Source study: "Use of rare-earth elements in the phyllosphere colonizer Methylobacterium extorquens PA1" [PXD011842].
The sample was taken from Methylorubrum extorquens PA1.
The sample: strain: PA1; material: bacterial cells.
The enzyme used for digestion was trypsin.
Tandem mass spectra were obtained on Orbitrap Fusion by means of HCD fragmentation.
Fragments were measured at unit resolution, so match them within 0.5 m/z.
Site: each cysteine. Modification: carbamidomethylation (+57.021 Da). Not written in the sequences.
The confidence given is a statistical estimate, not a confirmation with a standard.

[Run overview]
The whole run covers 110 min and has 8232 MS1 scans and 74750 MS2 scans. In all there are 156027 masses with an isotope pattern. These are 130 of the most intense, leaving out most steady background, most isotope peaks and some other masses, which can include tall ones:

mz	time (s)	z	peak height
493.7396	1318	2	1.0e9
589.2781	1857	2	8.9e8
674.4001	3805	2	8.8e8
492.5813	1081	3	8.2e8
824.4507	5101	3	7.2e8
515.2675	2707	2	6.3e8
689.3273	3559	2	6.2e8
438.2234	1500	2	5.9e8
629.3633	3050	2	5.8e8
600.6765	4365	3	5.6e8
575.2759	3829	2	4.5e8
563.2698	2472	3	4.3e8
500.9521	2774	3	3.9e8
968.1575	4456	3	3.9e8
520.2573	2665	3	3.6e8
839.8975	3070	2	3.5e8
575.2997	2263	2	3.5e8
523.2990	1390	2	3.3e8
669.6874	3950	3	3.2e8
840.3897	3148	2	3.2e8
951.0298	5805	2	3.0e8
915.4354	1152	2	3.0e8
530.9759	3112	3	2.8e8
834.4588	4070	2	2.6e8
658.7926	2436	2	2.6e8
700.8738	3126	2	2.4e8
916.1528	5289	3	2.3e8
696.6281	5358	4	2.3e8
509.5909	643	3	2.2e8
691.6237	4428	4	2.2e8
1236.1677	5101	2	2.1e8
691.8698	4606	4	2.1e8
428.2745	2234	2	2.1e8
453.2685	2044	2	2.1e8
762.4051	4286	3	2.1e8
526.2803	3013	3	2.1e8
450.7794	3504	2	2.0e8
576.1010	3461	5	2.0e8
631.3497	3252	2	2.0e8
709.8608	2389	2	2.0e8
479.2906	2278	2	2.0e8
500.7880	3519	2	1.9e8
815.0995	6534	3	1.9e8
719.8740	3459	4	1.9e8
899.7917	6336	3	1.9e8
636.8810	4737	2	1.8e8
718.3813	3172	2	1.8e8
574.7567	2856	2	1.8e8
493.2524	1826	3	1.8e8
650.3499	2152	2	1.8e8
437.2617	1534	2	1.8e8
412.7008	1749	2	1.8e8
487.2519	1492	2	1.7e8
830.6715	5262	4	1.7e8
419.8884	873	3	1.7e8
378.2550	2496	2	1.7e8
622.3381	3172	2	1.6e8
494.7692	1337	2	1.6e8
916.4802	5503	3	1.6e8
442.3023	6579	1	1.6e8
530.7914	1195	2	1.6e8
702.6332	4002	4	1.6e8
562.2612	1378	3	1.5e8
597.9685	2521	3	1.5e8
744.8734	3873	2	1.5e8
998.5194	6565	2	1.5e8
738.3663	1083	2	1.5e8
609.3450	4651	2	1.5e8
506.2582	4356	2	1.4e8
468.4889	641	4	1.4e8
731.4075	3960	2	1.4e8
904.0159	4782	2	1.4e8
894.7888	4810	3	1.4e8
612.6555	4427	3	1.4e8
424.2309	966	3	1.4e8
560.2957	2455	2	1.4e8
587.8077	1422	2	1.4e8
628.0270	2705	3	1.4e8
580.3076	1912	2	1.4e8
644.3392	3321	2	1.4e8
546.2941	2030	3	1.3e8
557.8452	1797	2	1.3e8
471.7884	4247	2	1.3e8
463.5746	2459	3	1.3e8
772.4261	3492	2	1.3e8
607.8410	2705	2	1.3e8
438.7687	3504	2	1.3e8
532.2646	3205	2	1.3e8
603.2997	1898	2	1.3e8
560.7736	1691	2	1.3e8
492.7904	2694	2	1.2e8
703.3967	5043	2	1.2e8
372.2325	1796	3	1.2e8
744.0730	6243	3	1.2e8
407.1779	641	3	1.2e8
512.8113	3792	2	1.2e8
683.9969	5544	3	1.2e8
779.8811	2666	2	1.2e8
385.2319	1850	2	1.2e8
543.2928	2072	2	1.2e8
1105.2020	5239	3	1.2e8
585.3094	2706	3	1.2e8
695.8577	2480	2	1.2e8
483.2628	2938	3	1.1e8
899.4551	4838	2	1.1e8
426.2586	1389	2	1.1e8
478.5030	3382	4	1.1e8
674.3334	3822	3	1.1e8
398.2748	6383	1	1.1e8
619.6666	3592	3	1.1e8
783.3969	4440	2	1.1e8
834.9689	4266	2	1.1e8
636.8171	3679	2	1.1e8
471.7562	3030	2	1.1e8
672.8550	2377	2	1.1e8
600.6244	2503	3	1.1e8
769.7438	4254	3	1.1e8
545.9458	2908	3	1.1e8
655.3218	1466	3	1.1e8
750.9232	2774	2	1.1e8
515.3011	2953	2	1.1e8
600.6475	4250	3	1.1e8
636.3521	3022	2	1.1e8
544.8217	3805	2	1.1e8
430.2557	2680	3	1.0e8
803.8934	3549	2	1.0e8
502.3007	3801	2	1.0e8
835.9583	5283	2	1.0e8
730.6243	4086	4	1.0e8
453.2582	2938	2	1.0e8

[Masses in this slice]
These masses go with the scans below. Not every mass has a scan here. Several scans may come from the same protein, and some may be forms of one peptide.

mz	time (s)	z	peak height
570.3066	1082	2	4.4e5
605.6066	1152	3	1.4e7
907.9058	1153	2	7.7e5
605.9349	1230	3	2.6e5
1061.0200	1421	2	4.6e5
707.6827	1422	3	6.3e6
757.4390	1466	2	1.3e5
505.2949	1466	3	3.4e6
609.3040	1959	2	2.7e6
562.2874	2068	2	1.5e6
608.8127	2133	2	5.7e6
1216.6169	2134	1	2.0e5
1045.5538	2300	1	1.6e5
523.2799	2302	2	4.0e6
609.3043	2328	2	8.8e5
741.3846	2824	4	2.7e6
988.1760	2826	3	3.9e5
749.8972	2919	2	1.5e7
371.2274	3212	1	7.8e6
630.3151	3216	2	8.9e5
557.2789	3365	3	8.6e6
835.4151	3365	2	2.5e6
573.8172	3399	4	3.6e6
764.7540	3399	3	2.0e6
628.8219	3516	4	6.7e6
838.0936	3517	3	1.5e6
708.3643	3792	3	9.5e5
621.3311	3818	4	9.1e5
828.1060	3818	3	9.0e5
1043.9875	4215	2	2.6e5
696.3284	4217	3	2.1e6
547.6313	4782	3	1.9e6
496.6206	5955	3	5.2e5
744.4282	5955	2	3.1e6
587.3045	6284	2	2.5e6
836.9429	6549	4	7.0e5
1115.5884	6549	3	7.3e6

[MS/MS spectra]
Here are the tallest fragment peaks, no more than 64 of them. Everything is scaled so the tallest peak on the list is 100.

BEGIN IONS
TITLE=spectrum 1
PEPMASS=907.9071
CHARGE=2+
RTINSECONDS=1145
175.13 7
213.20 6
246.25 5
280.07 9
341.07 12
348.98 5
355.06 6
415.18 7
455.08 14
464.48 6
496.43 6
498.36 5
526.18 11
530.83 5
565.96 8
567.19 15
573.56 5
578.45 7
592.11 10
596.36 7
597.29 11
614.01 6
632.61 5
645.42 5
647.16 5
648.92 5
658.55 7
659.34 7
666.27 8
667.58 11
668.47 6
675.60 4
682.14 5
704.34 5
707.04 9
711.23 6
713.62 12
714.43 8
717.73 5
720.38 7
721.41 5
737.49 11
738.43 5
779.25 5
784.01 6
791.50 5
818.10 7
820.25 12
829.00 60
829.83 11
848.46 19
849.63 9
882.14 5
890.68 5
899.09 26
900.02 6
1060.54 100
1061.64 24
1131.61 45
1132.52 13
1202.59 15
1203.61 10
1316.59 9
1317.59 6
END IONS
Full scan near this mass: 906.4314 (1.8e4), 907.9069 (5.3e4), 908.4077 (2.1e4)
Annotated peaks: y1 at 175.13, y2 at 246.25, y4 at 496.43, y5 at 567.19, y6 at 704.34, y7 at 791.50, y8 at 848.46, y10 at 1060.54, y10^2 at 530.83, y11 at 1131.61, y12 at 1202.59, y13 at 1316.59, y16^2 at 829.00, b6-17 at 596.36, b7-18 at 666.27, b8-18 at 737.49, prec-18^2 at 899.09, y8 iso1 at 849.63, y10 iso1 at 1061.64, y11 iso1 at 1132.52, y12 iso1 at 1203.61, y13 iso1 at 1317.59
Peptide call: GTPDQNAAPDGSHASYAR (prob. 99%)
From: Acetyltransferase component of pyruvate dehydrogenase complex (Mchl_3017, B7KRB9, Methylorubrum extorquens)

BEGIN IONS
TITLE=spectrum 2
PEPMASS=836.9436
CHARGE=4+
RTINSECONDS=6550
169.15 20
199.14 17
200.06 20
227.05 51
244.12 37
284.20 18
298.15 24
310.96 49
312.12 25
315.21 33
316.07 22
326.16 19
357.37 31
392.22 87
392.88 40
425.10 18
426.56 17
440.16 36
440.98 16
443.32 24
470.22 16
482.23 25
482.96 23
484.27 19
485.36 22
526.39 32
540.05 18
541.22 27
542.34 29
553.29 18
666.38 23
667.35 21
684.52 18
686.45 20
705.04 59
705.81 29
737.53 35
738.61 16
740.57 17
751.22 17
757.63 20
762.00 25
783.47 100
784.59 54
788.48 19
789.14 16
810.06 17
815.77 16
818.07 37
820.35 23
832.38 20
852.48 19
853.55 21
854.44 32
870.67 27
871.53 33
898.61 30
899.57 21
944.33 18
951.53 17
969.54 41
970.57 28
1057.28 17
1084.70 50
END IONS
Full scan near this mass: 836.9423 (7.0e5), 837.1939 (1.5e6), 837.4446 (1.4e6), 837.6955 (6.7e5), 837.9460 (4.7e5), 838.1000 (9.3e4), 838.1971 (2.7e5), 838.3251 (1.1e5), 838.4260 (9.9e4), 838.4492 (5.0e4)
Annotated peaks: y2 at 244.12, y3 at 315.21, y4 at 443.32, y5 at 542.34, y7 at 686.45, y8 at 783.47, y8^2 at 392.22, y9 at 898.61, y11 at 1084.70, y16^2 at 820.35, b2 at 227.05, b3 at 326.16, b5 at 526.39, b7 at 684.52, b9 at 870.67, b16^2 at 818.07, b17^2 at 853.55, b7-18 at 666.38, b8-18 at 737.53, b9-18 at 852.48, b10-18 at 951.53, a2 or b4^2 at 199.14, y3-17 or a3 at 298.15, b8-18 iso1 at 738.61, y8 iso1 at 784.59, y9 iso1 at 899.57
Peptide call: ILVAEGTADVPVNELIALIAEEGEDPGSVQAPK (prob. 90%)
From: Acetyltransferase component of pyruvate dehydrogenase complex (Mchl_3017, B7KRB9, Methylorubrum extorquens)

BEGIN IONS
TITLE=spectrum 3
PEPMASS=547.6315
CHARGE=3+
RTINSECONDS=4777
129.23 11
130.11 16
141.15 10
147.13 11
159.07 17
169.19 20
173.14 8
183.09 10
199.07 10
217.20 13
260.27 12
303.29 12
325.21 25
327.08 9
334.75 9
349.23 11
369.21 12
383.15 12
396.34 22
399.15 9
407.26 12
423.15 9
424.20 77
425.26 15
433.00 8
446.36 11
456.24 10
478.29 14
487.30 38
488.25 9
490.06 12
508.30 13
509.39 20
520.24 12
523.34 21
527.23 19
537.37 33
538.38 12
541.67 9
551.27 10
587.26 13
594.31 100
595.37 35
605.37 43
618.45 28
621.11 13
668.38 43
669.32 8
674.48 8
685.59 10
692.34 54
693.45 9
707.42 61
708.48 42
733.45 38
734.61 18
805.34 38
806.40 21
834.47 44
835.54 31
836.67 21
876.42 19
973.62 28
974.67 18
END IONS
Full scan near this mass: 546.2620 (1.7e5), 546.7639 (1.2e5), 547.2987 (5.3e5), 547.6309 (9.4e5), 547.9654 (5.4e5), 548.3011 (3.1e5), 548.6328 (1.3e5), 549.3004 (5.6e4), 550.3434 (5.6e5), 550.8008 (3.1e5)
Annotated peaks: y1 at 147.13, y3 at 407.26, y4 at 508.30, y5 at 605.37, y5^2 at 303.29, y6 at 692.34, y7 at 805.34, y8 at 876.42, y9 at 973.62, y9^2 at 487.30, b3 at 325.21, b4 at 424.20, b5 at 537.37, b6 at 668.38, b7^2 at 383.15, y1-17 at 130.11, y5-18 at 587.26, a2 at 183.09, a5 at 509.39, prec-18^3 at 541.67, b4 iso1 at 425.26, b5 iso1 at 538.38, b6 iso1 at 669.32, y6 iso1 at 693.45, y7 iso1 at 806.40, y9 iso1 at 974.67
Peptide call: PINVLMPALSPTMEK (prob. 99%)
From: Acetyltransferase component of pyruvate dehydrogenase complex (Mchl_3017, B7KRB9, Methylorubrum extorquens)

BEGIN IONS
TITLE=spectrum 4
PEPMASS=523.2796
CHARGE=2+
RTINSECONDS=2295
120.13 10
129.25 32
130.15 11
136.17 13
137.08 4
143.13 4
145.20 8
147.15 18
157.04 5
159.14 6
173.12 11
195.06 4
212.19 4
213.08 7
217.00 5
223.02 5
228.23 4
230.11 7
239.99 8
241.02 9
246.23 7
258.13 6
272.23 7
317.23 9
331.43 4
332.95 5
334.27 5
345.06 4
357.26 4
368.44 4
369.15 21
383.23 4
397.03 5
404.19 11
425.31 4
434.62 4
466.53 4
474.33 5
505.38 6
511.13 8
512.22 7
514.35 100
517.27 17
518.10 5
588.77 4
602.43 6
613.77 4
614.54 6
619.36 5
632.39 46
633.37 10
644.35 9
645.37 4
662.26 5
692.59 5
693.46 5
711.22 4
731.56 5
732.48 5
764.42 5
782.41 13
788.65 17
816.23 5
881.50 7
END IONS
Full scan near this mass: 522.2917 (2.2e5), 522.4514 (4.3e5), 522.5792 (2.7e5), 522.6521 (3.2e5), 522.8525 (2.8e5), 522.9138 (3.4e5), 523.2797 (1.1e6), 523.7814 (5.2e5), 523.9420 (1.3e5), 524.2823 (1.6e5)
Annotated peaks: y1 at 147.15, y2 at 246.23, y3 at 317.23, y4 at 404.19, y5 at 517.27, y6 at 632.39, y8 at 788.65, b2 at 258.13, y1-18 at 129.25, y2-18 at 228.23, b2-17 at 241.02, b8-18 at 782.41, b9-18 at 881.50, a2 at 230.11, prec-18^2 at 514.35, y5 iso1 at 518.10, y6 iso1 at 633.37
Peptide call: QEGVDLSAVK (prob. 99%)
From: Acetyltransferase component of pyruvate dehydrogenase complex (Mchl_3017, B7KRB9, Methylorubrum extorquens)

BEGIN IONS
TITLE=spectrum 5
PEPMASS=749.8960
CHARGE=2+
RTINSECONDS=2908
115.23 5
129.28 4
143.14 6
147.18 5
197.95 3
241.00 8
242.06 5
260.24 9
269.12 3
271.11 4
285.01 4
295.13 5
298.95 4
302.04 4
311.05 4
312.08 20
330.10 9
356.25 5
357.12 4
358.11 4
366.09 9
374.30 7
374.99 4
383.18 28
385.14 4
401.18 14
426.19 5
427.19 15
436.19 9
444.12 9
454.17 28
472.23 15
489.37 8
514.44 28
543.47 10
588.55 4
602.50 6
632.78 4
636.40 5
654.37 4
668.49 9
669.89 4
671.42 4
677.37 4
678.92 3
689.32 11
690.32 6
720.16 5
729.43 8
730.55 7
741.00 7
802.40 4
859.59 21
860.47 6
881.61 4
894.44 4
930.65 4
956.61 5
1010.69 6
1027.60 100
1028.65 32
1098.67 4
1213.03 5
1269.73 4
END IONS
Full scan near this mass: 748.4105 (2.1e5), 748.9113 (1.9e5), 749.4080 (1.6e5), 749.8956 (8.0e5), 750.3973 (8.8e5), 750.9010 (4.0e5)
Annotated peaks: y1 at 147.18, y3 at 374.30, y4 at 489.37, y5 at 602.50, y6 at 689.32, y7 at 802.40, y8 at 859.59, y9 at 930.65, y10 at 1027.60, y10^2 at 514.44, y11 at 1098.67, y14 at 1269.73, y15^2 at 678.92, b2 at 143.14, b6 at 401.18, b7 at 472.23, y3-18 at 356.25, y6-18 at 671.42, b4-18 at 269.12, b6-18 at 383.18, b7-18 at 454.17, a2 at 115.23, a7 at 444.12, prec-18^2 at 741.00, y6 iso1 at 690.32, y8 iso1 at 860.47, y10 iso1 at 1028.65
Peptide call: AASGGGAPAGLSLDQVK (prob. 99%)
From: Acetyltransferase component of pyruvate dehydrogenase complex (Mchl_3017, B7KRB9, Methylorubrum extorquens)

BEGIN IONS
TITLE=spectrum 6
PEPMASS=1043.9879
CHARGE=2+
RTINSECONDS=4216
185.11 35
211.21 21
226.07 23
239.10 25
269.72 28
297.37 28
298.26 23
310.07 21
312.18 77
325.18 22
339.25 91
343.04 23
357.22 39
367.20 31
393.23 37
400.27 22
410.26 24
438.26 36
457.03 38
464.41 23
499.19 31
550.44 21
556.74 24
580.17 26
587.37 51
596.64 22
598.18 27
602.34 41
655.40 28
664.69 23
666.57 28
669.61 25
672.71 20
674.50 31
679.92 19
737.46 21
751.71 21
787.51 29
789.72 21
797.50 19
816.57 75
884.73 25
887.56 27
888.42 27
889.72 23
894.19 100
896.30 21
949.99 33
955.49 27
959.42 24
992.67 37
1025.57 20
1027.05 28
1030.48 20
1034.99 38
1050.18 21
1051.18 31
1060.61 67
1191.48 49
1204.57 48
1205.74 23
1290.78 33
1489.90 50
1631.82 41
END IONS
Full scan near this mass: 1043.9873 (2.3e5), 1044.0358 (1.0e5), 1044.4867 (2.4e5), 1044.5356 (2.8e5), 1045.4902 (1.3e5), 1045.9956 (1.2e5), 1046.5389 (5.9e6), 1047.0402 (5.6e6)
Annotated peaks: y2 at 312.18, y4 at 587.37, y5 at 674.50, y6 at 787.51, y7 at 888.42, y8 at 959.42, y9 at 1060.61, y10 at 1191.48, y10^2 at 596.64, y11 at 1290.78, y13 at 1489.90, y16^2 at 894.19, b5 at 499.19, b6 at 598.18, b7 at 669.61, b8 at 797.50, y3-17 at 410.26, prec-18^2 at 1034.99
Peptide call: DGQPTVAQVMTATLSCDHR (prob. 99%)
From: Acetyltransferase component of pyruvate dehydrogenase complex (Mchl_3017, B7KRB9, Methylorubrum extorquens)

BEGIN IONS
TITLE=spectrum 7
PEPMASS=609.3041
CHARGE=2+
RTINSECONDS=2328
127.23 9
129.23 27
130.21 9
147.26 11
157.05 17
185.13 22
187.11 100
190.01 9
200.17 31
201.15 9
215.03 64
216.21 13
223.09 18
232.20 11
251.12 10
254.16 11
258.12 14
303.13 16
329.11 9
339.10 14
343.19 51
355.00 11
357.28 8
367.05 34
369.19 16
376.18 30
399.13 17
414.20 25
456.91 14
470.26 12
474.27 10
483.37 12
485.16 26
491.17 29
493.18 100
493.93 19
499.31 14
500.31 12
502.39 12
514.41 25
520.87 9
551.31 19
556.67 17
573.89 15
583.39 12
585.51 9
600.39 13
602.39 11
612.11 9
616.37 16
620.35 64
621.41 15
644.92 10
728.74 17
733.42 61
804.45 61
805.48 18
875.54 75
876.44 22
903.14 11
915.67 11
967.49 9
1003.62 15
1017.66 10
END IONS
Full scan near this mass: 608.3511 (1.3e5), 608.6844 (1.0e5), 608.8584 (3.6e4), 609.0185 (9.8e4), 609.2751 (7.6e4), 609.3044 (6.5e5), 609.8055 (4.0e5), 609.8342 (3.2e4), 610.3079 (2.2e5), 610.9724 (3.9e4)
Annotated peaks: y1 at 147.26, y4 at 376.18, y5 at 491.17, y6 at 620.35, y7 at 733.42, y7^2 at 367.05, y8 at 804.45, y9 at 875.54, y10 at 1003.62, y10^2 at 502.39, b2 at 215.03, b3 at 343.19, b4 at 414.20, b5 at 485.16, y2-18 at 200.17, y5-17 at 474.27, a2 at 187.11, prec-18^2 at 600.39, y6 iso1 at 621.41, y8 iso1 at 805.48, y9 iso1 at 876.44
Peptide call: DVQAAIEN[Deamidated]GTAK (prob. 98%)
From: a variant or close relative of Acetyltransferase component of pyruvate dehydrogenase complex (Mchl_3017, B7KRB9, Methylorubrum extorquens)

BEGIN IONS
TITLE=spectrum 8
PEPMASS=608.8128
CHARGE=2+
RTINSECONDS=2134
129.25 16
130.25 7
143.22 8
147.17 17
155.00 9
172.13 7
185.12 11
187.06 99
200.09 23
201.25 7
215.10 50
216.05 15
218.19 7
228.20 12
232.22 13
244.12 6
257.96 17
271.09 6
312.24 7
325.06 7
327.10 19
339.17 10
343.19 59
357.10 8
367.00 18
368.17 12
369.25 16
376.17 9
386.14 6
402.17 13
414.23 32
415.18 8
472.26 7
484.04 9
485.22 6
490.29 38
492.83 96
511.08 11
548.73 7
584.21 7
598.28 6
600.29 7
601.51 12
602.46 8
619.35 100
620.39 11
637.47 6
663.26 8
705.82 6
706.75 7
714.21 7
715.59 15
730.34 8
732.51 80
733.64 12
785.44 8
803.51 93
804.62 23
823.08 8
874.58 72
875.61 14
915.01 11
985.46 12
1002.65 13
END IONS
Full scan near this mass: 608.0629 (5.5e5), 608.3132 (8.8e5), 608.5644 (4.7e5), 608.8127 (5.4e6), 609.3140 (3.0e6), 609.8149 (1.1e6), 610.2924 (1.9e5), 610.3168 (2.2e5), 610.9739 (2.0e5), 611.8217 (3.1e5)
Against scan 7, the neutral mass is about 0.98 Da lighter. Recurring here: scan 7's b2, b3, b4, y1, y4 and y7^2.
Annotated peaks: y1 at 147.17, y2 at 218.19, y4 at 376.17, y5 at 490.29, y6 at 619.35, y7 at 732.51, y7^2 at 367.00, y8 at 803.51, y8^2 at 402.17, y9 at 874.58, y10 at 1002.65, b2 at 215.10, b3 at 343.19, b4 at 414.23, b6 at 598.28, y2-18 at 200.09, y5-18 at 472.26, y8-18 at 785.44, y10-18^2 at 492.83, b3-18 at 325.06, a2 at 187.06, b4 iso1 at 415.18, y6 iso1 at 620.39, y7 iso1 at 733.64, y8 iso1 at 804.62, y9 iso1 at 875.61
Peptide call: DVQAAIENGTAK (prob. 99%)
From: a variant or close relative of Acetyltransferase component of pyruvate dehydrogenase complex (Mchl_3017, B7KRB9, Methylorubrum extorquens)

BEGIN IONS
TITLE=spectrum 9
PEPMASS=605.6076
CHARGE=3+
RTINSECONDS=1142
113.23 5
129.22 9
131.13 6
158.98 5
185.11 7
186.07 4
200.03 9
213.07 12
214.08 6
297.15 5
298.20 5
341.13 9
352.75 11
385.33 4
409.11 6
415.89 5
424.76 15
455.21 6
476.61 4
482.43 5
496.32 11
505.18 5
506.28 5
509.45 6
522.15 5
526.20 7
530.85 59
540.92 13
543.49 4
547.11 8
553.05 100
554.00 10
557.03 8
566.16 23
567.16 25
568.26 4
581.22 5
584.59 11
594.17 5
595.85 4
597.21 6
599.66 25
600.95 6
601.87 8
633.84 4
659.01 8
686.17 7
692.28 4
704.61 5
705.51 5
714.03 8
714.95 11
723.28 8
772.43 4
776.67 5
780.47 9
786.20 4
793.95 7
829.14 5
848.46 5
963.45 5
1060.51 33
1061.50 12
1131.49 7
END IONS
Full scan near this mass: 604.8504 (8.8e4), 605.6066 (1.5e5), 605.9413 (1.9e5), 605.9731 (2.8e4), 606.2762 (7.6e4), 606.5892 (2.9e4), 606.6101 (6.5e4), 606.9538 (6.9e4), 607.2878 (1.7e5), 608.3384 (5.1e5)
Same neutral mass as scan 1, in a different charge state and at about the same time. Shared peaks include that scan's y4, y5, y8, y10, y10^2, y11 and y16^2.
Annotated peaks: y3 at 409.11, y4 at 496.32, y5 at 567.16, y6^2 at 352.75, y8 at 848.46, y8^2 at 424.76, y9 at 963.45, y10 at 1060.51, y10^2 at 530.85, y11 at 1131.49, y11^2 at 566.16, y12^2 at 601.87, y13^2 at 659.01, y15^2 at 780.47, y16^2 at 829.14, y16^3 at 553.05, b2 at 158.98, a2 at 131.13, prec-18^3 at 599.66, y5 iso1 at 568.26, y10 iso1 at 1061.50
Peptide call: GTPDQNAAPDGSHASYAR (prob. 99%)
From: Acetyltransferase component of pyruvate dehydrogenase complex (Mchl_3017, B7KRB9, Methylorubrum extorquens)

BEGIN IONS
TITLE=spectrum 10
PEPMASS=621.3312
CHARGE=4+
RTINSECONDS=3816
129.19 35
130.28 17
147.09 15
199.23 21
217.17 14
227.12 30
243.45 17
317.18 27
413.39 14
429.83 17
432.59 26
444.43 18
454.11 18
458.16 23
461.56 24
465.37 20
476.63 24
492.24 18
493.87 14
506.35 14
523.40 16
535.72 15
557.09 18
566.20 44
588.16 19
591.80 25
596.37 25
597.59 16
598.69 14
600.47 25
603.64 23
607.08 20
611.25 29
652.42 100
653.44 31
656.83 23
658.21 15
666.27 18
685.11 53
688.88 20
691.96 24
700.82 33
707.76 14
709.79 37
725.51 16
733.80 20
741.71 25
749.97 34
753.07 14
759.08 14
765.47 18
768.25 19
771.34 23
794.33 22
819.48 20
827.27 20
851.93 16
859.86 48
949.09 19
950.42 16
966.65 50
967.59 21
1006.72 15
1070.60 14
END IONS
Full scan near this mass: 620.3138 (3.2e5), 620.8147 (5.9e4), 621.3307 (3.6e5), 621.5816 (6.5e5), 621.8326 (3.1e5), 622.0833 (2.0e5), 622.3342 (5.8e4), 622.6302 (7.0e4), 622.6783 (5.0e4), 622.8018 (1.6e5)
Annotated peaks: y1 at 147.09, y3 at 317.18, y6 at 652.42, y7 at 765.47, y9 at 966.65, y15^2 at 733.80, b5 at 596.37, b6 at 725.51, b10^2 at 566.20, b12^2 at 666.27, b13^2 at 709.79, b14^2 at 759.08, b16^2 at 859.86, y1-18 at 129.19, b14-18^2 at 749.97, y6 iso1 at 653.44, y9 iso1 at 967.59
Peptide call: KLKPEEYQGGVTSVSNLGMFGIK (prob. 99%)
From: Acetyltransferase component of pyruvate dehydrogenase complex (Mchl_3017, B7KRB9, Methylorubrum extorquens)

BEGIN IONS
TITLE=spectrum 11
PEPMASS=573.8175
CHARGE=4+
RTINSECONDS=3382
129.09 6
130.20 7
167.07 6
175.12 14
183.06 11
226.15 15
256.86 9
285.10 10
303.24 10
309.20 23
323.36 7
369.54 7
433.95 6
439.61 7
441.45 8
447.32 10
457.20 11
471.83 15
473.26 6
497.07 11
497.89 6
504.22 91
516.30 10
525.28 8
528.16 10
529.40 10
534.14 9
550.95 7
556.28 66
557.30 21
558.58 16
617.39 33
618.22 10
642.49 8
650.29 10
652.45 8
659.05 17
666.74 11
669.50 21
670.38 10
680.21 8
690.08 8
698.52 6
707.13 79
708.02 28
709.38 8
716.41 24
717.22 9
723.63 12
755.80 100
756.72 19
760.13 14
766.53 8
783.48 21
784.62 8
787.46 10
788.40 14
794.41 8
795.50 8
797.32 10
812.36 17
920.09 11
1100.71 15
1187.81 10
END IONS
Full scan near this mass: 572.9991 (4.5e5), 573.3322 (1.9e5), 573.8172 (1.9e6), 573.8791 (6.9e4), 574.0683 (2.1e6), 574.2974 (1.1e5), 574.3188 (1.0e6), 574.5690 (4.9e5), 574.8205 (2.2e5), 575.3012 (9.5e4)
Annotated peaks: y1 at 175.12, y2 at 303.24, y6 at 617.39, y6^2 at 309.20, y7 at 716.41, y8 at 787.46, y11 at 1100.71, y11^2 at 550.95, y12 at 1187.81, y13^3 at 439.61, y14^2 at 707.13, y14^3 at 471.83, y15^2 at 755.80, y15^3 at 504.22, y16^2 at 812.36, b2 at 285.10, b4 at 457.20, b5 at 556.28, b6 at 669.50, b7 at 783.48, b7-17 at 766.53, b5 iso1 at 557.30, y6 iso1 at 618.22, b6 iso1 at 670.38, y7 iso1 at 717.22, b7 iso1 at 784.62
Peptide call: HFTAVINPPQSSILAVGAGEKR (prob. 99%)
From: Acetyltransferase component of pyruvate dehydrogenase complex (Mchl_3017, B7KRB9, Methylorubrum extorquens)

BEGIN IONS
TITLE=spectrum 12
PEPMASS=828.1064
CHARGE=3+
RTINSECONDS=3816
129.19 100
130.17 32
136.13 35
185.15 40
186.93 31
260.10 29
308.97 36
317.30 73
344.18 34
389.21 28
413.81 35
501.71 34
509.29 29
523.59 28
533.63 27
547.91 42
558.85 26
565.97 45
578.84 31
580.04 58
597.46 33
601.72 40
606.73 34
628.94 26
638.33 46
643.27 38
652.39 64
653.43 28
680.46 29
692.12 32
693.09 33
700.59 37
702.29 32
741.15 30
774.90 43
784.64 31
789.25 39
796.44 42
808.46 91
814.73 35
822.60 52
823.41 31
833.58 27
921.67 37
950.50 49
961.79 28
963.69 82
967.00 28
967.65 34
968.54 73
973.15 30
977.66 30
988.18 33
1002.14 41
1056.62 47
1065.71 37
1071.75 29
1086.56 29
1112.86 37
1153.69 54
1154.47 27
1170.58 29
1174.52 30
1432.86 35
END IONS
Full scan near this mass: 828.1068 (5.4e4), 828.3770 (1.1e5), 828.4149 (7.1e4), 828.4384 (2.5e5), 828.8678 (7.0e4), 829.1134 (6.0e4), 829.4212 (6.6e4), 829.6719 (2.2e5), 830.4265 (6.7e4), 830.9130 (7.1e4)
The same neutral mass as scan 10, in a different charge state and at about the same time. The peaks in common include scan 10's b10^2, y3 and y6.
Annotated peaks: y2 at 260.10, y3 at 317.30, y6 at 652.39, y10 at 1065.71, y10^2 at 533.63, b10^2 at 565.97, y1-18 at 129.19, Imm-Y at 136.13, y6 iso1 at 653.43
Peptide call: KLKPEEYQGGVTSVSNLGMFGIK (prob. 90%)
From: Acetyltransferase component of pyruvate dehydrogenase complex (Mchl_3017, B7KRB9, Methylorubrum extorquens)

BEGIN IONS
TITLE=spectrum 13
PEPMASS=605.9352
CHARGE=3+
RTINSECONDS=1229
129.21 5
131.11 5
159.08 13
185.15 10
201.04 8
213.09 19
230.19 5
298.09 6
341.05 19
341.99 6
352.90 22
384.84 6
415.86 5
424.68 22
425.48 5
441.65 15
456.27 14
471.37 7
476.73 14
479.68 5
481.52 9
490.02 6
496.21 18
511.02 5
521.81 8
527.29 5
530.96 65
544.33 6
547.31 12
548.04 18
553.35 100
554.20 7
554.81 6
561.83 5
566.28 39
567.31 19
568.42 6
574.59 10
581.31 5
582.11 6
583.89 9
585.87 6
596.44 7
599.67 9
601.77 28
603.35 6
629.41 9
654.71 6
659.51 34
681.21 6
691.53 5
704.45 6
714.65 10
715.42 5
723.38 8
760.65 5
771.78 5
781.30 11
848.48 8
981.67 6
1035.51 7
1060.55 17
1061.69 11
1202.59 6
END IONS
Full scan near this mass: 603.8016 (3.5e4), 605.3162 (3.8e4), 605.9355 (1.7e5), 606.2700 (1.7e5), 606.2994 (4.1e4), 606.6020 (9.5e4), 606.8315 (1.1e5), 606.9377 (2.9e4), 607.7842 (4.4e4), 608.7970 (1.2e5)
Against scan 9, this peptide measures about 0.98 Da heavier. The peaks in common include scan 9's y8, y8^2, y10, y10^2, y11^2, y12^2, y13^2 and y16^3.
Annotated peaks: y4 at 496.21, y6^2 at 352.90, y8 at 848.48, y8^2 at 424.68, y10 at 1060.55, y10^2 at 530.96, y11^2 at 566.28, y12 at 1202.59, y12^2 at 601.77, y13^2 at 659.51, y14^2 at 723.38, y15^2 at 781.30, y16^3 at 553.35, b2 at 159.08, a2 at 131.11, y10 iso1 at 1061.69
Peptide call: GTPDQN[Deamidated]AAPDGSHASYAR (prob. 95%)
From: Acetyltransferase component of pyruvate dehydrogenase complex (Mchl_3017, B7KRB9, Methylorubrum extorquens)

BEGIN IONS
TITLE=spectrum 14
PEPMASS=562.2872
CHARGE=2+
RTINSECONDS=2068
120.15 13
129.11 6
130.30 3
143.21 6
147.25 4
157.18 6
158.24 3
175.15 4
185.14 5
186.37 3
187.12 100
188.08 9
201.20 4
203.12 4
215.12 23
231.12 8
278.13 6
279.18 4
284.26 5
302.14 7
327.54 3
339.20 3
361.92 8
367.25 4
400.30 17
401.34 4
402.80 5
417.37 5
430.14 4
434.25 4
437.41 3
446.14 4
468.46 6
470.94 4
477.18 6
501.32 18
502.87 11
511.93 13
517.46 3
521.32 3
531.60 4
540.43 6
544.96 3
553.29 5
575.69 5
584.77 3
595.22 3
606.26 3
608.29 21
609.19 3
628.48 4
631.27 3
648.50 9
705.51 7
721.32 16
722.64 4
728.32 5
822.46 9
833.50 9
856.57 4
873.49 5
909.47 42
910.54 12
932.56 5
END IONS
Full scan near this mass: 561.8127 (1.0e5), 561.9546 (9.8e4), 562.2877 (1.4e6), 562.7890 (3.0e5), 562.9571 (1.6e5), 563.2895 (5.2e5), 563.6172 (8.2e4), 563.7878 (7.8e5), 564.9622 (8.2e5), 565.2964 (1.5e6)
Annotated peaks: y1 at 147.25, y2 at 278.13, y4 at 521.32, y5 at 608.29, y6 at 721.32, y7 at 822.46, y8 at 909.47, y9^2 at 511.93, b2 at 215.12, b3 at 302.14, y1-18 at 129.11, y9-18^2 at 502.87, b3-18 at 284.26, a2 at 187.12, prec-18^2 at 553.29, y5 iso1 at 609.19, y8 iso1 at 910.54
Peptide call: TLSTISNEMK (prob. 99%)
From: Acetyltransferase component of pyruvate dehydrogenase complex (Mchl_3017, B7KRB9, Methylorubrum extorquens)

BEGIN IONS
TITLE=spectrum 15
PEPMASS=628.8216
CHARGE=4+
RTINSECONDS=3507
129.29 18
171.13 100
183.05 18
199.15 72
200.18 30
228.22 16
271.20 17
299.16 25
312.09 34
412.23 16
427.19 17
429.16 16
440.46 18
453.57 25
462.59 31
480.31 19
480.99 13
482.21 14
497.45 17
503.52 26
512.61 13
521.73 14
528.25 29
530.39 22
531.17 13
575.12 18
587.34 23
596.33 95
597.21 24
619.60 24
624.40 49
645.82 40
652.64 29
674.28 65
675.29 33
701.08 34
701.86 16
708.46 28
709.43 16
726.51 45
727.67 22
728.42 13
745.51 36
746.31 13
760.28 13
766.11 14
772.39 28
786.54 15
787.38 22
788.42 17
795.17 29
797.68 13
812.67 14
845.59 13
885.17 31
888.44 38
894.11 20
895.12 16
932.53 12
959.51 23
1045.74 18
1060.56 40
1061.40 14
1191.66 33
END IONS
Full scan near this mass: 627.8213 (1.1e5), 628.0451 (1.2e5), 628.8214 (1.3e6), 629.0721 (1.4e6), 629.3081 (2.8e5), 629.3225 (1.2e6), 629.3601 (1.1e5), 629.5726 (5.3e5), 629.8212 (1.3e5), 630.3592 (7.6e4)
Against scan 6, the neutral mass is about 425.30 Da heavier. Shared peaks include scan 6's y4, y5, y6, y7, y8, y9, y10 and y16^2.
Annotated peaks: y2 at 312.09, y3 at 427.19, y4 at 587.34, y5 at 674.28, y6 at 787.38, y7 at 888.44, y8 at 959.51, y8^2 at 480.31, y9 at 1060.56, y10 at 1191.66, y11^2 at 645.82, y13^2 at 745.51, y13^3 at 497.45, y14^2 at 795.17, y15^2 at 845.59, y16^2 at 894.11, y21^3 at 772.39, b2 at 199.15, b5^2 at 271.20, b7 at 726.51, b8^2 at 412.23, b10^2 at 512.61, b7-18 at 708.46, a2 at 171.13, y10^2 or y16^3 at 596.33, prec-18^4 at 624.40, y5 iso1 at 675.29, b7 iso1 at 727.67, y9 iso1 at 1061.40
Peptide call: VVVKDGQPTVAQVMTATLSCDHR (prob. 99%)
From: Acetyltransferase component of pyruvate dehydrogenase complex (Mchl_3017, B7KRB9, Methylorubrum extorquens)

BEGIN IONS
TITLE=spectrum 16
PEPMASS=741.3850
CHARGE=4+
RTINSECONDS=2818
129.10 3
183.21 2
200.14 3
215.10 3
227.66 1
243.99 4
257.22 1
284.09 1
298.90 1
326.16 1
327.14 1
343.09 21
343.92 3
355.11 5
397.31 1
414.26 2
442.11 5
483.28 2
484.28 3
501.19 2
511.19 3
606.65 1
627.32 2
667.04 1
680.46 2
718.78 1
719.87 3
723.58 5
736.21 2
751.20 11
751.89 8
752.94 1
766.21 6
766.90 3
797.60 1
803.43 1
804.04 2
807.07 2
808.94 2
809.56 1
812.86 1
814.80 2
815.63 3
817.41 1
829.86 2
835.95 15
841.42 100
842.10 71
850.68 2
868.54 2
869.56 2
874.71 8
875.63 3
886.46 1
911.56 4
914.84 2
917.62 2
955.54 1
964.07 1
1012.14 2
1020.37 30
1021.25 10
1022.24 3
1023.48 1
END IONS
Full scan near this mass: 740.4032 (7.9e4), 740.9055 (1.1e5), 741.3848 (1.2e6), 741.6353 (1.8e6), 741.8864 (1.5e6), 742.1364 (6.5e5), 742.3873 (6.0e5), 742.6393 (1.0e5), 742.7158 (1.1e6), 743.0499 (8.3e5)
Annotated peaks: y15^2 at 751.20, y16^2 at 814.80, y21^2 at 1020.37, b2 at 215.10, b3 at 343.09, b4 at 442.11, y26^3 or y17-18^2 at 841.42
Peptide call: VDQVPEGAKPNGAAQPAGSGDRVFASPLAR (prob. 99%)
From: Acetyltransferase component of pyruvate dehydrogenase complex (Mchl_3017, B7KRB9, Methylorubrum extorquens)

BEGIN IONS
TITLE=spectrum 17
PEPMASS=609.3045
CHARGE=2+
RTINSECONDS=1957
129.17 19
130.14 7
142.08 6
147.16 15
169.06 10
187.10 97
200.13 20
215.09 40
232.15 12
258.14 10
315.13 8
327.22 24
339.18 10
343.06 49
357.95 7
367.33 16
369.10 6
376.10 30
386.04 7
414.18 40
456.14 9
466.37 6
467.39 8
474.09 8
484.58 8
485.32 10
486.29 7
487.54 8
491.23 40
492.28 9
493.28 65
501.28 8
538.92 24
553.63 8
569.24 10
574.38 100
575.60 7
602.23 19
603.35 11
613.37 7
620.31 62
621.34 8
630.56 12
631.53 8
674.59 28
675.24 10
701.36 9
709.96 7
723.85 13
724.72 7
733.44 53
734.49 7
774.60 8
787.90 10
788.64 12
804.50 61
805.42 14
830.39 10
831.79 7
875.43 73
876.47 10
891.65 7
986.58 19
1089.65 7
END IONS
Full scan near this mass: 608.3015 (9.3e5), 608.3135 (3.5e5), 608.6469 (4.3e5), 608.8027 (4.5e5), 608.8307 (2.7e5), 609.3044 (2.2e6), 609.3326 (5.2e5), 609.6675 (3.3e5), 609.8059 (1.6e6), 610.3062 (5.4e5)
The same precursor as scan 7, but 6 min earlier. Shared peaks include that scan's y1, y4, y5, y6, y7, y7^2, y8 and y9.
Annotated peaks: y1 at 147.16, y4 at 376.10, y5 at 491.23, y6 at 620.31, y7 at 733.44, y7^2 at 367.33, y8 at 804.50, y9 at 875.43, b2 at 215.09, b3 at 343.06, b4 at 414.18, b5 at 485.32, y1-18 at 129.17, y2-18 at 200.13, y6-18 at 602.23, a2 at 187.10, a3 at 315.13, y5 iso1 at 492.28, y6 iso1 at 621.34, y7 iso1 at 734.49, y8 iso1 at 805.42, y9 iso1 at 876.47
Peptide call: DVQAAIEN[Deamidated]GTAK (prob. 99%)
From: a variant or close relative of Acetyltransferase component of pyruvate dehydrogenase complex (Mchl_3017, B7KRB9, Methylorubrum extorquens)

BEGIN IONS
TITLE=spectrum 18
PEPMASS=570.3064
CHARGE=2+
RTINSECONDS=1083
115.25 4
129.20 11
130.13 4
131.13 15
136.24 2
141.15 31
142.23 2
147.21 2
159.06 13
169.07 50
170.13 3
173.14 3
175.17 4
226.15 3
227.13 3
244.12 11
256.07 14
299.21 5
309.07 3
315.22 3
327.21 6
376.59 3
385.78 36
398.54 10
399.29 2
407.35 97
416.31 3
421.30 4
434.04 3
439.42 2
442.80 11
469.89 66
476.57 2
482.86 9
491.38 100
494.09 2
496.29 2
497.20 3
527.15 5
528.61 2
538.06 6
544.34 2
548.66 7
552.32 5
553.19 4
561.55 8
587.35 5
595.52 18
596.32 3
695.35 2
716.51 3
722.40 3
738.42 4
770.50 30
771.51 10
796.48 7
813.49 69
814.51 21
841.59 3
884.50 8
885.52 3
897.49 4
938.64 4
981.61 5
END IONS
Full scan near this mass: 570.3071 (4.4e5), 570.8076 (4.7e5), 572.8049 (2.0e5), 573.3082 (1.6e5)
Annotated peaks: y1 at 147.21, y2 at 244.12, y3 at 315.22, y4 at 416.31, y5 at 587.35, y6 at 716.51, y7 at 813.49, y7^2 at 407.35, y8 at 884.50, y8^2 at 442.80, y9 at 981.61, y9^2 at 491.38, b2 at 159.06, b3 at 256.07, b4 at 327.21, y1-18 at 129.20, y2-18 at 226.15, y7-17 at 796.48, b2-18 at 141.15, b4-18 at 309.07, a2 at 131.13, a4 at 299.21, y7 iso1 at 814.51, y8 iso1 at 885.52
Peptide call: SAPAPEK[Carbamyl]TAPK (prob. 90%)
From: Acetyltransferase component of pyruvate dehydrogenase complex (Mchl_3017, B7KRB9, Methylorubrum extorquens)

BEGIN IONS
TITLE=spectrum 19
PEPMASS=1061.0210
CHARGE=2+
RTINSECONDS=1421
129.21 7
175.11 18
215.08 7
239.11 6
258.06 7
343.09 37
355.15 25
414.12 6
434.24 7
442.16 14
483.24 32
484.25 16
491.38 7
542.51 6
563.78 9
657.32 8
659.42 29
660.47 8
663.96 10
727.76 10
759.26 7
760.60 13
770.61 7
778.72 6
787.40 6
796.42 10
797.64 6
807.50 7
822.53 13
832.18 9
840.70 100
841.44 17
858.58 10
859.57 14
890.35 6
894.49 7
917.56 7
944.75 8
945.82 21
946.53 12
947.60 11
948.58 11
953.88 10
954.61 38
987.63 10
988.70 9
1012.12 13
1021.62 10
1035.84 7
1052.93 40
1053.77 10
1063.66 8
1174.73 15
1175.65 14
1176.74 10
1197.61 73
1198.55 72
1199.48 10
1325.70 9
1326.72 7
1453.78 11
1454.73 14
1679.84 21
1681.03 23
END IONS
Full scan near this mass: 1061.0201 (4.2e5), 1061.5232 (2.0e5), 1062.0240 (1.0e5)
Against scan 16, this peptide measures about 841.48 Da lighter. Shared peaks include that scan's b2, b3 and b4.
Annotated peaks: y1 at 175.11, y4 at 434.24, y5 at 491.38, y7 at 659.42, y8 at 787.40, y9 at 858.58, y13 at 1197.61, y14 at 1325.70, y16 at 1453.78, y18 at 1679.84, y18^2 at 840.70, y20^2 at 953.88, b2 at 215.08, b3 at 343.09, b4 at 442.16, b8 at 796.42, b10 at 1021.62, y9-17 at 841.44, a4 at 414.12, prec-17^2 at 1052.93, y7 iso1 at 660.47, y14 iso1 at 1326.72, y18 iso1 at 1681.03
Peptide call: VDQVPEGAKPNGAAQPAGSGDR (prob. 99%)
From: Acetyltransferase component of pyruvate dehydrogenase complex (Mchl_3017, B7KRB9, Methylorubrum extorquens)

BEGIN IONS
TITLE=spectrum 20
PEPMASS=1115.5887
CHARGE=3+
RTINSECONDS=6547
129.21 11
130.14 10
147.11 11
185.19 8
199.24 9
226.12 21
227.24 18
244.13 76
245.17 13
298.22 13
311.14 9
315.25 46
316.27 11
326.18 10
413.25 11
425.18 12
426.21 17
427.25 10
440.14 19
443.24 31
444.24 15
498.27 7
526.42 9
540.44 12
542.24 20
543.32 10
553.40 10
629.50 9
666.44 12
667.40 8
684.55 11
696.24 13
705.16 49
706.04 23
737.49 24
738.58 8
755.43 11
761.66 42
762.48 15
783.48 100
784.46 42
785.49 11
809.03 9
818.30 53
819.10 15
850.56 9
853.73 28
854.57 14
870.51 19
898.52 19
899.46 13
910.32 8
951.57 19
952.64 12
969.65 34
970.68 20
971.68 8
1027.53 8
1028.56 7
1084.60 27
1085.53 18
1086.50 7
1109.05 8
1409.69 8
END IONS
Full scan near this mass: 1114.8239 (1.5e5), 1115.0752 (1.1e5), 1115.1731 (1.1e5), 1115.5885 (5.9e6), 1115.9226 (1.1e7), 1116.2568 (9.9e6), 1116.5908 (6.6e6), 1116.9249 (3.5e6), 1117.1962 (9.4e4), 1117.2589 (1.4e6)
Same neutral mass as scan 2, in a different charge state and at about the same time. The peaks in common include scan 2's b17^2, y2, y3, y4, y5, y8, y9 and y11.
Annotated peaks: y1 at 147.11, y2 at 244.13, y3 at 315.25, y4 at 443.24, y5 at 542.24, y6 at 629.50, y8 at 783.48, y9 at 898.52, y10 at 1027.53, y11 at 1084.60, b3 at 326.18, b5 at 526.42, b7 at 684.55, b8 at 755.43, b9 at 870.51, b14^2 at 705.16, b15^2 at 761.66, b16^2 at 818.30, b17^2 at 853.73, b18^2 at 910.32, y1-18 at 129.21, y2-18 at 226.12, b7-18 at 666.44, b8-18 at 737.49, b10-18 at 951.57, b16-18^2 at 809.03, a2 at 199.24, a5 at 498.27, y3-17 or a3 at 298.22, b8-18 iso1 at 738.58, y8 iso1 at 784.46, y9 iso1 at 899.46, b10-18 iso1 at 952.64, y11 iso1 at 1085.53
Peptide call: ILVAEGTADVPVNELIALIAEEGEDPGSVQAPK (prob. 99%)
From: Acetyltransferase component of pyruvate dehydrogenase complex (Mchl_3017, B7KRB9, Methylorubrum extorquens)

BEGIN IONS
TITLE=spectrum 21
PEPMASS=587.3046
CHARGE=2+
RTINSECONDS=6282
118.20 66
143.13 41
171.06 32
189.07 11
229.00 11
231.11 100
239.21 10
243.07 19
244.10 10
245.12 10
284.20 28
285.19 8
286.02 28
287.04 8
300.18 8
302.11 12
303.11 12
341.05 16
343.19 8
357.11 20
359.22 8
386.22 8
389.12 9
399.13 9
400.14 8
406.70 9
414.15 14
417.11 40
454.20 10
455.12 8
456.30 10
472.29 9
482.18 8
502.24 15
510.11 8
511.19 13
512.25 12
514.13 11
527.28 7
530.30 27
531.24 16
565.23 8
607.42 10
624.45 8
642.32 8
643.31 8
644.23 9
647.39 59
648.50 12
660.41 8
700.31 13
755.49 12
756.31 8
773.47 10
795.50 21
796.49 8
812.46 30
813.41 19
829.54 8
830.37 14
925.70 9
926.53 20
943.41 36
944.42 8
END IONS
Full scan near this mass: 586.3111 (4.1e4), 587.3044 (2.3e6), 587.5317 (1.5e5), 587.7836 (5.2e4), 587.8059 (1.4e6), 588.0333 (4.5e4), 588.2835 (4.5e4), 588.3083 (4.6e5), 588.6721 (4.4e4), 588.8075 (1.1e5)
Annotated peaks: y1 at 118.20, y2 at 231.11, y6 at 647.39, b2 at 171.06, b3 at 284.20, b5 at 527.28, b6 at 624.45, b7 at 755.49, b8 at 812.46, b9 at 943.41, a2 at 143.13, y6 iso1 at 648.50, b8 iso1 at 813.41, b9 iso1 at 944.42
Peptide call: GLIENPMGMLV (prob. 99%)
From: Acetyltransferase component of pyruvate dehydrogenase complex (Mchl_3017, B7KRB9, Methylorubrum extorquens)

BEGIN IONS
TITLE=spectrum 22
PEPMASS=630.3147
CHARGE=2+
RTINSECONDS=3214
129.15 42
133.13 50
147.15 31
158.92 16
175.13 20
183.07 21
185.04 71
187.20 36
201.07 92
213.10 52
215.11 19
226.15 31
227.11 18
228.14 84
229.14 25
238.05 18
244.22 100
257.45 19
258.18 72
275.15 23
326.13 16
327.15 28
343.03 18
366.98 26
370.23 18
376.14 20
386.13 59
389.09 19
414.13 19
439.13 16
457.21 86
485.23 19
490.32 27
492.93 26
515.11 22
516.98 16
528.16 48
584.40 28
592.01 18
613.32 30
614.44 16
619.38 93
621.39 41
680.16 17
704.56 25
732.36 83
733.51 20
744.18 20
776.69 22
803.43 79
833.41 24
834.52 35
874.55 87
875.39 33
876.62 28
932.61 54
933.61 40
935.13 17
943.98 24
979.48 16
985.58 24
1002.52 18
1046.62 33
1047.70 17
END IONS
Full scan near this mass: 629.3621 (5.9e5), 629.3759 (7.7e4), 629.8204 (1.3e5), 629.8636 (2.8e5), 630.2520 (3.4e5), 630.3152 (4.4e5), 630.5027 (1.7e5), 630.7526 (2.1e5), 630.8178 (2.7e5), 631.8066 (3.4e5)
Compared with scan 8, the neutral mass is about 43.00 Da heavier. Shared peaks include that scan's y4, y5, y6, y7, y7^2, y8, y9 and y10. Shifted by that mass: that scan's b2 to 258.18, b3 to 386.13, b4 to 457.21.
Annotated peaks: y1 at 147.15, y4 at 376.14, y5 at 490.32, y6 at 619.38, y7 at 732.36, y7^2 at 366.98, y8 at 803.43, y9 at 874.55, y10 at 1002.52, b1 at 158.92, b2 at 258.18, b3 at 386.13, b4 at 457.21, b5 at 528.16, y1-18 at 129.15, b4-18 at 439.13, a6 at 613.32, prec-18^2 at 621.39, y7 iso1 at 733.51, y9 iso1 at 875.39
Peptide call: [Carbamyl]-DVQAAIENGTAK (prob. 90%)
From: a variant or close relative of Acetyltransferase component of pyruvate dehydrogenase complex (Mchl_3017, B7KRB9, Methylorubrum extorquens)

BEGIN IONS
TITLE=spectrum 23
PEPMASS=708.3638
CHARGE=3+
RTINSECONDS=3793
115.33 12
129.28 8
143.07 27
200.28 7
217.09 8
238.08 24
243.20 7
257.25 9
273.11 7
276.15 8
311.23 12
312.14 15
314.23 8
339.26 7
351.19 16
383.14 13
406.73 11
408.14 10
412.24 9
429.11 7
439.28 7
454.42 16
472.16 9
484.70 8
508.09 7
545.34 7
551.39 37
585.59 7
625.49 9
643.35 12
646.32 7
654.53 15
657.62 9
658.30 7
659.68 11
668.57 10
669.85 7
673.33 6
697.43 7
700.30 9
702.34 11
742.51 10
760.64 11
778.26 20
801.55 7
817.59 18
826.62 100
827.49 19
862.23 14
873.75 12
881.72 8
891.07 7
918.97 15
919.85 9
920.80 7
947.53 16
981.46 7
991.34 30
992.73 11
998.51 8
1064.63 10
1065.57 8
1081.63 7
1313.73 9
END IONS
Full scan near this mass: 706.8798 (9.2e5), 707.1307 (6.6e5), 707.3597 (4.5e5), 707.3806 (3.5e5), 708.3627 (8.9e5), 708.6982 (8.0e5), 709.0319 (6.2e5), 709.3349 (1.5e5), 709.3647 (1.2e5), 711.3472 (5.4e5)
Relative to scan 5, the neutral mass is about 624.29 Da heavier. Recurring here: scan 5's b2 and b7. Moved by the same mass, divided by the ion's charge: that scan's y3 to 998.51 (y8 here), y6 to 1313.73 (y11 here), y10^2 to 826.62 (y15^2 here), y15^2 to 991.34 (y20^2 here).
Annotated peaks: y2 at 276.15, y3 at 439.28, y5 at 643.35, y8 at 998.51, y11 at 1313.73, y11^2 at 657.62, y13^2 at 742.51, y14^2 at 778.26, y15^2 at 826.62, y16^2 at 862.23, y18^2 at 918.97, y19^2 at 947.53, y20^2 at 991.34, b2 at 143.07, b7 at 472.16, b10 at 697.43, y8-17 at 981.46, y15-18^2 at 817.59, b6-18 at 383.14, b18-18^2 at 760.64, y15^3 or b8-18 at 551.39, prec-18^3 at 702.34
Peptide call: AASGGGAPAGLSLDQVKGFYEK (prob. 99%)
From: Acetyltransferase component of pyruvate dehydrogenase complex (Mchl_3017, B7KRB9, Methylorubrum extorquens)

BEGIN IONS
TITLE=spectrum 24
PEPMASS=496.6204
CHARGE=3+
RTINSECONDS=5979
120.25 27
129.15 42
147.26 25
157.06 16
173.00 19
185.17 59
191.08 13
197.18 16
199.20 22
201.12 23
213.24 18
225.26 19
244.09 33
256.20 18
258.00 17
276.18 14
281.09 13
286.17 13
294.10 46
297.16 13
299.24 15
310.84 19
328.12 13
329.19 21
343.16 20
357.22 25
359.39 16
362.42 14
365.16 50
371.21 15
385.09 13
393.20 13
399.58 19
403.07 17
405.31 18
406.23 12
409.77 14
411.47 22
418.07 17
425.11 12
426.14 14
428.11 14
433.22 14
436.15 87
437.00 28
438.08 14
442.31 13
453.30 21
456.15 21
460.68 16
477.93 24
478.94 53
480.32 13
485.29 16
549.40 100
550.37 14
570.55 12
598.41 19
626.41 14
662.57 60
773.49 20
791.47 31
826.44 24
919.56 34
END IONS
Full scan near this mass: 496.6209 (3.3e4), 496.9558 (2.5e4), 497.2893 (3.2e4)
Annotated peaks: y1 at 147.26, y2 at 294.10, y3 at 365.16, y4 at 436.15, y5 at 549.40, y6 at 662.57, y7 at 791.47, y9 at 919.56, b2 at 213.24, b3 at 328.12, b4 at 385.09, b5 at 456.15, b7 at 626.41, b9 at 826.44, y1-18 at 129.15, a2 at 185.17, Imm-F at 120.25, y4 iso1 at 437.00, y5 iso1 at 550.37
Peptide call: VLDGALGAELIAAFK (prob. 99%)
From: Acetyltransferase component of pyruvate dehydrogenase complex (Mchl_3017, B7KRB9, Methylorubrum extorquens)

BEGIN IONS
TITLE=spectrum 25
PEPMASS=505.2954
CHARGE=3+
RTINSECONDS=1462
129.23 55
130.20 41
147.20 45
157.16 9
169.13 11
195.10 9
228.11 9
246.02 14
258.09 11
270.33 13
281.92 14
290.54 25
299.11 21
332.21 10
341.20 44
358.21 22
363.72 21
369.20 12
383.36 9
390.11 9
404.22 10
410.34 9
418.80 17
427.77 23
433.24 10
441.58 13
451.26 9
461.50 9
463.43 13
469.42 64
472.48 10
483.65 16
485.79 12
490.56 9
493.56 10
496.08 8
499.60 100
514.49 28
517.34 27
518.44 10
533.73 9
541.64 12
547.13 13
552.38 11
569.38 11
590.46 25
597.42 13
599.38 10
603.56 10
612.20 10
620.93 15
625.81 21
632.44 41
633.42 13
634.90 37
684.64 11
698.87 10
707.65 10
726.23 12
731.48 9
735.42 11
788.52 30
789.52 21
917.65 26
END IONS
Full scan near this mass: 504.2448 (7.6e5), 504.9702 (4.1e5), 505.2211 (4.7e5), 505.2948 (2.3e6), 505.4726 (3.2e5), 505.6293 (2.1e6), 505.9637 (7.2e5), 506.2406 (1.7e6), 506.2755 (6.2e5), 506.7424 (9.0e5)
Against scan 4, the neutral mass is about 468.32 Da heavier. Recurring here: scan 4's y1, y4, y5, y6 and y8.
Annotated peaks: y1 at 147.20, y4 at 404.22, y5 at 517.34, y6 at 632.44, y7 at 731.48, y8 at 788.52, y9 at 917.65, b2 at 270.33, b3 at 341.20, b4 at 469.42, b5 at 597.42, b11^2 at 599.38, b12^2 at 634.90, b13^2 at 684.64, a1 or y1-18 at 129.23, y5 iso1 at 518.44, y6 iso1 at 633.42
Peptide call: RIAKQEGVDLSAVK (prob. 99%)
From: Acetyltransferase component of pyruvate dehydrogenase complex (Mchl_3017, B7KRB9, Methylorubrum extorquens)

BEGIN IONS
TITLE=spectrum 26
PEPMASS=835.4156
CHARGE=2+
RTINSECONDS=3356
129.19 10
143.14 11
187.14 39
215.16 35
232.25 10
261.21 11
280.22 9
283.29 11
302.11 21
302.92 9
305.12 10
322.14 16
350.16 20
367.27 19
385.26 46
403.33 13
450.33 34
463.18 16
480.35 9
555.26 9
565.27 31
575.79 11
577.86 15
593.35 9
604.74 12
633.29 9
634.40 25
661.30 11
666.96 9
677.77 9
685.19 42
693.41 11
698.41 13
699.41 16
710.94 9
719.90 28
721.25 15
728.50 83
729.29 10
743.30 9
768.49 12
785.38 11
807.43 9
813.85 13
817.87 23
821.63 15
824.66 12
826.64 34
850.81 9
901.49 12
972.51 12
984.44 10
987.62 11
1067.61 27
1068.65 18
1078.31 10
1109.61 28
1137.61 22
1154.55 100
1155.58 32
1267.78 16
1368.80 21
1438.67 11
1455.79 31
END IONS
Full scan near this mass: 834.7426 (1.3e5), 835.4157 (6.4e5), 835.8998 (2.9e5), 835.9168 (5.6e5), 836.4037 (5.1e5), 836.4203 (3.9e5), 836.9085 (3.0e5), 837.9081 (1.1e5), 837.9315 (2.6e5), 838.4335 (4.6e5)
Compared with scan 14, this peptide measures about 546.26 Da heavier. Recurring here: scan 14's b2 and b3. Shifted by that mass: scan 14's y1 to 693.41 (y6 here), y2 to 824.66 (y7 here), y4 to 1067.61 (y9 here), y5 to 1154.55 (y10 here), y6 to 1267.78 (y11 here).
Annotated peaks: y2 at 232.25, y4 at 450.33, y5 at 565.27, y6 at 693.41, y7 at 824.66, y9 at 1067.61, y10 at 1154.55, y10^2 at 577.86, y11 at 1267.78, y11^2 at 634.40, y12 at 1368.80, y12^2 at 685.19, y13 at 1455.79, y13^2 at 728.50, b2 at 215.16, b3 at 302.11, b4 at 403.33, b13 at 1438.67, y7-17 at 807.43, y10-17 at 1137.61, b4-18 at 385.26, b7-18 at 699.41, a2 at 187.14, prec-18^2 at 826.64, y9 iso1 at 1068.65, y10 iso1 at 1155.58
Peptide call: TLSTISNEMKDFAGR (prob. 99%)
From: Acetyltransferase component of pyruvate dehydrogenase complex (Mchl_3017, B7KRB9, Methylorubrum extorquens)

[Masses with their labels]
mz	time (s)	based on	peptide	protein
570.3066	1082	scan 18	SAPAPEK[Carbamyl]TAPK	Acetyltransferase component of pyruvate dehydrogenase complex (B7KRB9)
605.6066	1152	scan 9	GTPDQNAAPDGSHASYAR	Acetyltransferase component of pyruvate dehydrogenase complex (B7KRB9)
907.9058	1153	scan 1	GTPDQNAAPDGSHASYAR	Acetyltransferase component of pyruvate dehydrogenase complex (B7KRB9)
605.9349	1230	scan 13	GTPDQN[Deamidated]AAPDGSHASYAR	Acetyltransferase component of pyruvate dehydrogenase complex (B7KRB9)
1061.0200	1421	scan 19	VDQVPEGAKPNGAAQPAGSGDR	Acetyltransferase component of pyruvate dehydrogenase complex (B7KRB9)
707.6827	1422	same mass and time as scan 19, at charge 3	VDQVPEGAKPNGAAQPAGSGDR	Acetyltransferase component of pyruvate dehydrogenase complex (B7KRB9)
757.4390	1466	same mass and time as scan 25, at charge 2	RIAKQEGVDLSAVK	Acetyltransferase component of pyruvate dehydrogenase complex (B7KRB9)
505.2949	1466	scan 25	RIAKQEGVDLSAVK	Acetyltransferase component of pyruvate dehydrogenase complex (B7KRB9)
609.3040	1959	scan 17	DVQAAIEN[Deamidated]GTAK	a variant or close relative of Acetyltransferase component of pyruvate dehydrogenase complex (B7KRB9)
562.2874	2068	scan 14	TLSTISNEMK	Acetyltransferase component of pyruvate dehydrogenase complex (B7KRB9)
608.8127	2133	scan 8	DVQAAIENGTAK	a variant or close relative of Acetyltransferase component of pyruvate dehydrogenase complex (B7KRB9)
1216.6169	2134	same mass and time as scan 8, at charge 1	DVQAAIENGTAK	a variant or close relative of Acetyltransferase component of pyruvate dehydrogenase complex (B7KRB9)
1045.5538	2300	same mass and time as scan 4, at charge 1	QEGVDLSAVK	Acetyltransferase component of pyruvate dehydrogenase complex (B7KRB9)
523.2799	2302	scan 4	QEGVDLSAVK	Acetyltransferase component of pyruvate dehydrogenase complex (B7KRB9)
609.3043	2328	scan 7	DVQAAIEN[Deamidated]GTAK	a variant or close relative of Acetyltransferase component of pyruvate dehydrogenase complex (B7KRB9)
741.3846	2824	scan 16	VDQVPEGAKPNGAAQPAGSGDRVFASPLAR	Acetyltransferase component of pyruvate dehydrogenase complex (B7KRB9)
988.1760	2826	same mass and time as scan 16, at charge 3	VDQVPEGAKPNGAAQPAGSGDRVFASPLAR	Acetyltransferase component of pyruvate dehydrogenase complex (B7KRB9)
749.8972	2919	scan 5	AASGGGAPAGLSLDQVK	Acetyltransferase component of pyruvate dehydrogenase complex (B7KRB9)
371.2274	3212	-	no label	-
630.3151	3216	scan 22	[Carbamyl]-DVQAAIENGTAK	a variant or close relative of Acetyltransferase component of pyruvate dehydrogenase complex (B7KRB9)
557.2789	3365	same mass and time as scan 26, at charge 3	TLSTISNEMKDFAGR	Acetyltransferase component of pyruvate dehydrogenase complex (B7KRB9)
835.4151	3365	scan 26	TLSTISNEMKDFAGR	Acetyltransferase component of pyruvate dehydrogenase complex (B7KRB9)
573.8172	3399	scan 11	HFTAVINPPQSSILAVGAGEKR	Acetyltransferase component of pyruvate dehydrogenase complex (B7KRB9)
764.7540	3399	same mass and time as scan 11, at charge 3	HFTAVINPPQSSILAVGAGEKR	Acetyltransferase component of pyruvate dehydrogenase complex (B7KRB9)
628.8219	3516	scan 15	VVVKDGQPTVAQVMTATLSCDHR	Acetyltransferase component of pyruvate dehydrogenase complex (B7KRB9)
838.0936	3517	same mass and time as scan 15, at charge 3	VVVKDGQPTVAQVMTATLSCDHR	Acetyltransferase component of pyruvate dehydrogenase complex (B7KRB9)
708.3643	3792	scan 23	AASGGGAPAGLSLDQVKGFYEK	Acetyltransferase component of pyruvate dehydrogenase complex (B7KRB9)
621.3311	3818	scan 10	KLKPEEYQGGVTSVSNLGMFGIK	Acetyltransferase component of pyruvate dehydrogenase complex (B7KRB9)
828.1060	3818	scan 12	KLKPEEYQGGVTSVSNLGMFGIK	Acetyltransferase component of pyruvate dehydrogenase complex (B7KRB9)
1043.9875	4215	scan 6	DGQPTVAQVMTATLSCDHR	Acetyltransferase component of pyruvate dehydrogenase complex (B7KRB9)
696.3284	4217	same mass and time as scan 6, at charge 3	DGQPTVAQVMTATLSCDHR	Acetyltransferase component of pyruvate dehydrogenase complex (B7KRB9)
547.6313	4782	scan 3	PINVLMPALSPTMEK	Acetyltransferase component of pyruvate dehydrogenase complex (B7KRB9)
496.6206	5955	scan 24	VLDGALGAELIAAFK	Acetyltransferase component of pyruvate dehydrogenase complex (B7KRB9)
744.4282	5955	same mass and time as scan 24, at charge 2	VLDGALGAELIAAFK	Acetyltransferase component of pyruvate dehydrogenase complex (B7KRB9)
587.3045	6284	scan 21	GLIENPMGMLV	Acetyltransferase component of pyruvate dehydrogenase complex (B7KRB9)
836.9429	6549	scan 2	ILVAEGTADVPVNELIALIAEEGEDPGSVQAPK	Acetyltransferase component of pyruvate dehydrogenase complex (B7KRB9)
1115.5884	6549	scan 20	ILVAEGTADVPVNELIALIAEEGEDPGSVQAPK	Acetyltransferase component of pyruvate dehydrogenase complex (B7KRB9)

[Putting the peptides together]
- Scans 1, 2, 3, 4, 5, 6, 7, 8, 9, 10, 11, 12, 13, 14, 15, 16, 17, 18, 19, 20, 21, 22, 23, 24, 25 and 26: 19 peptides of Acetyltransferase component of pyruvate dehydrogenase complex (Mchl_3017, B7KRB9, Methylorubrum extorquens) or of its close relatives.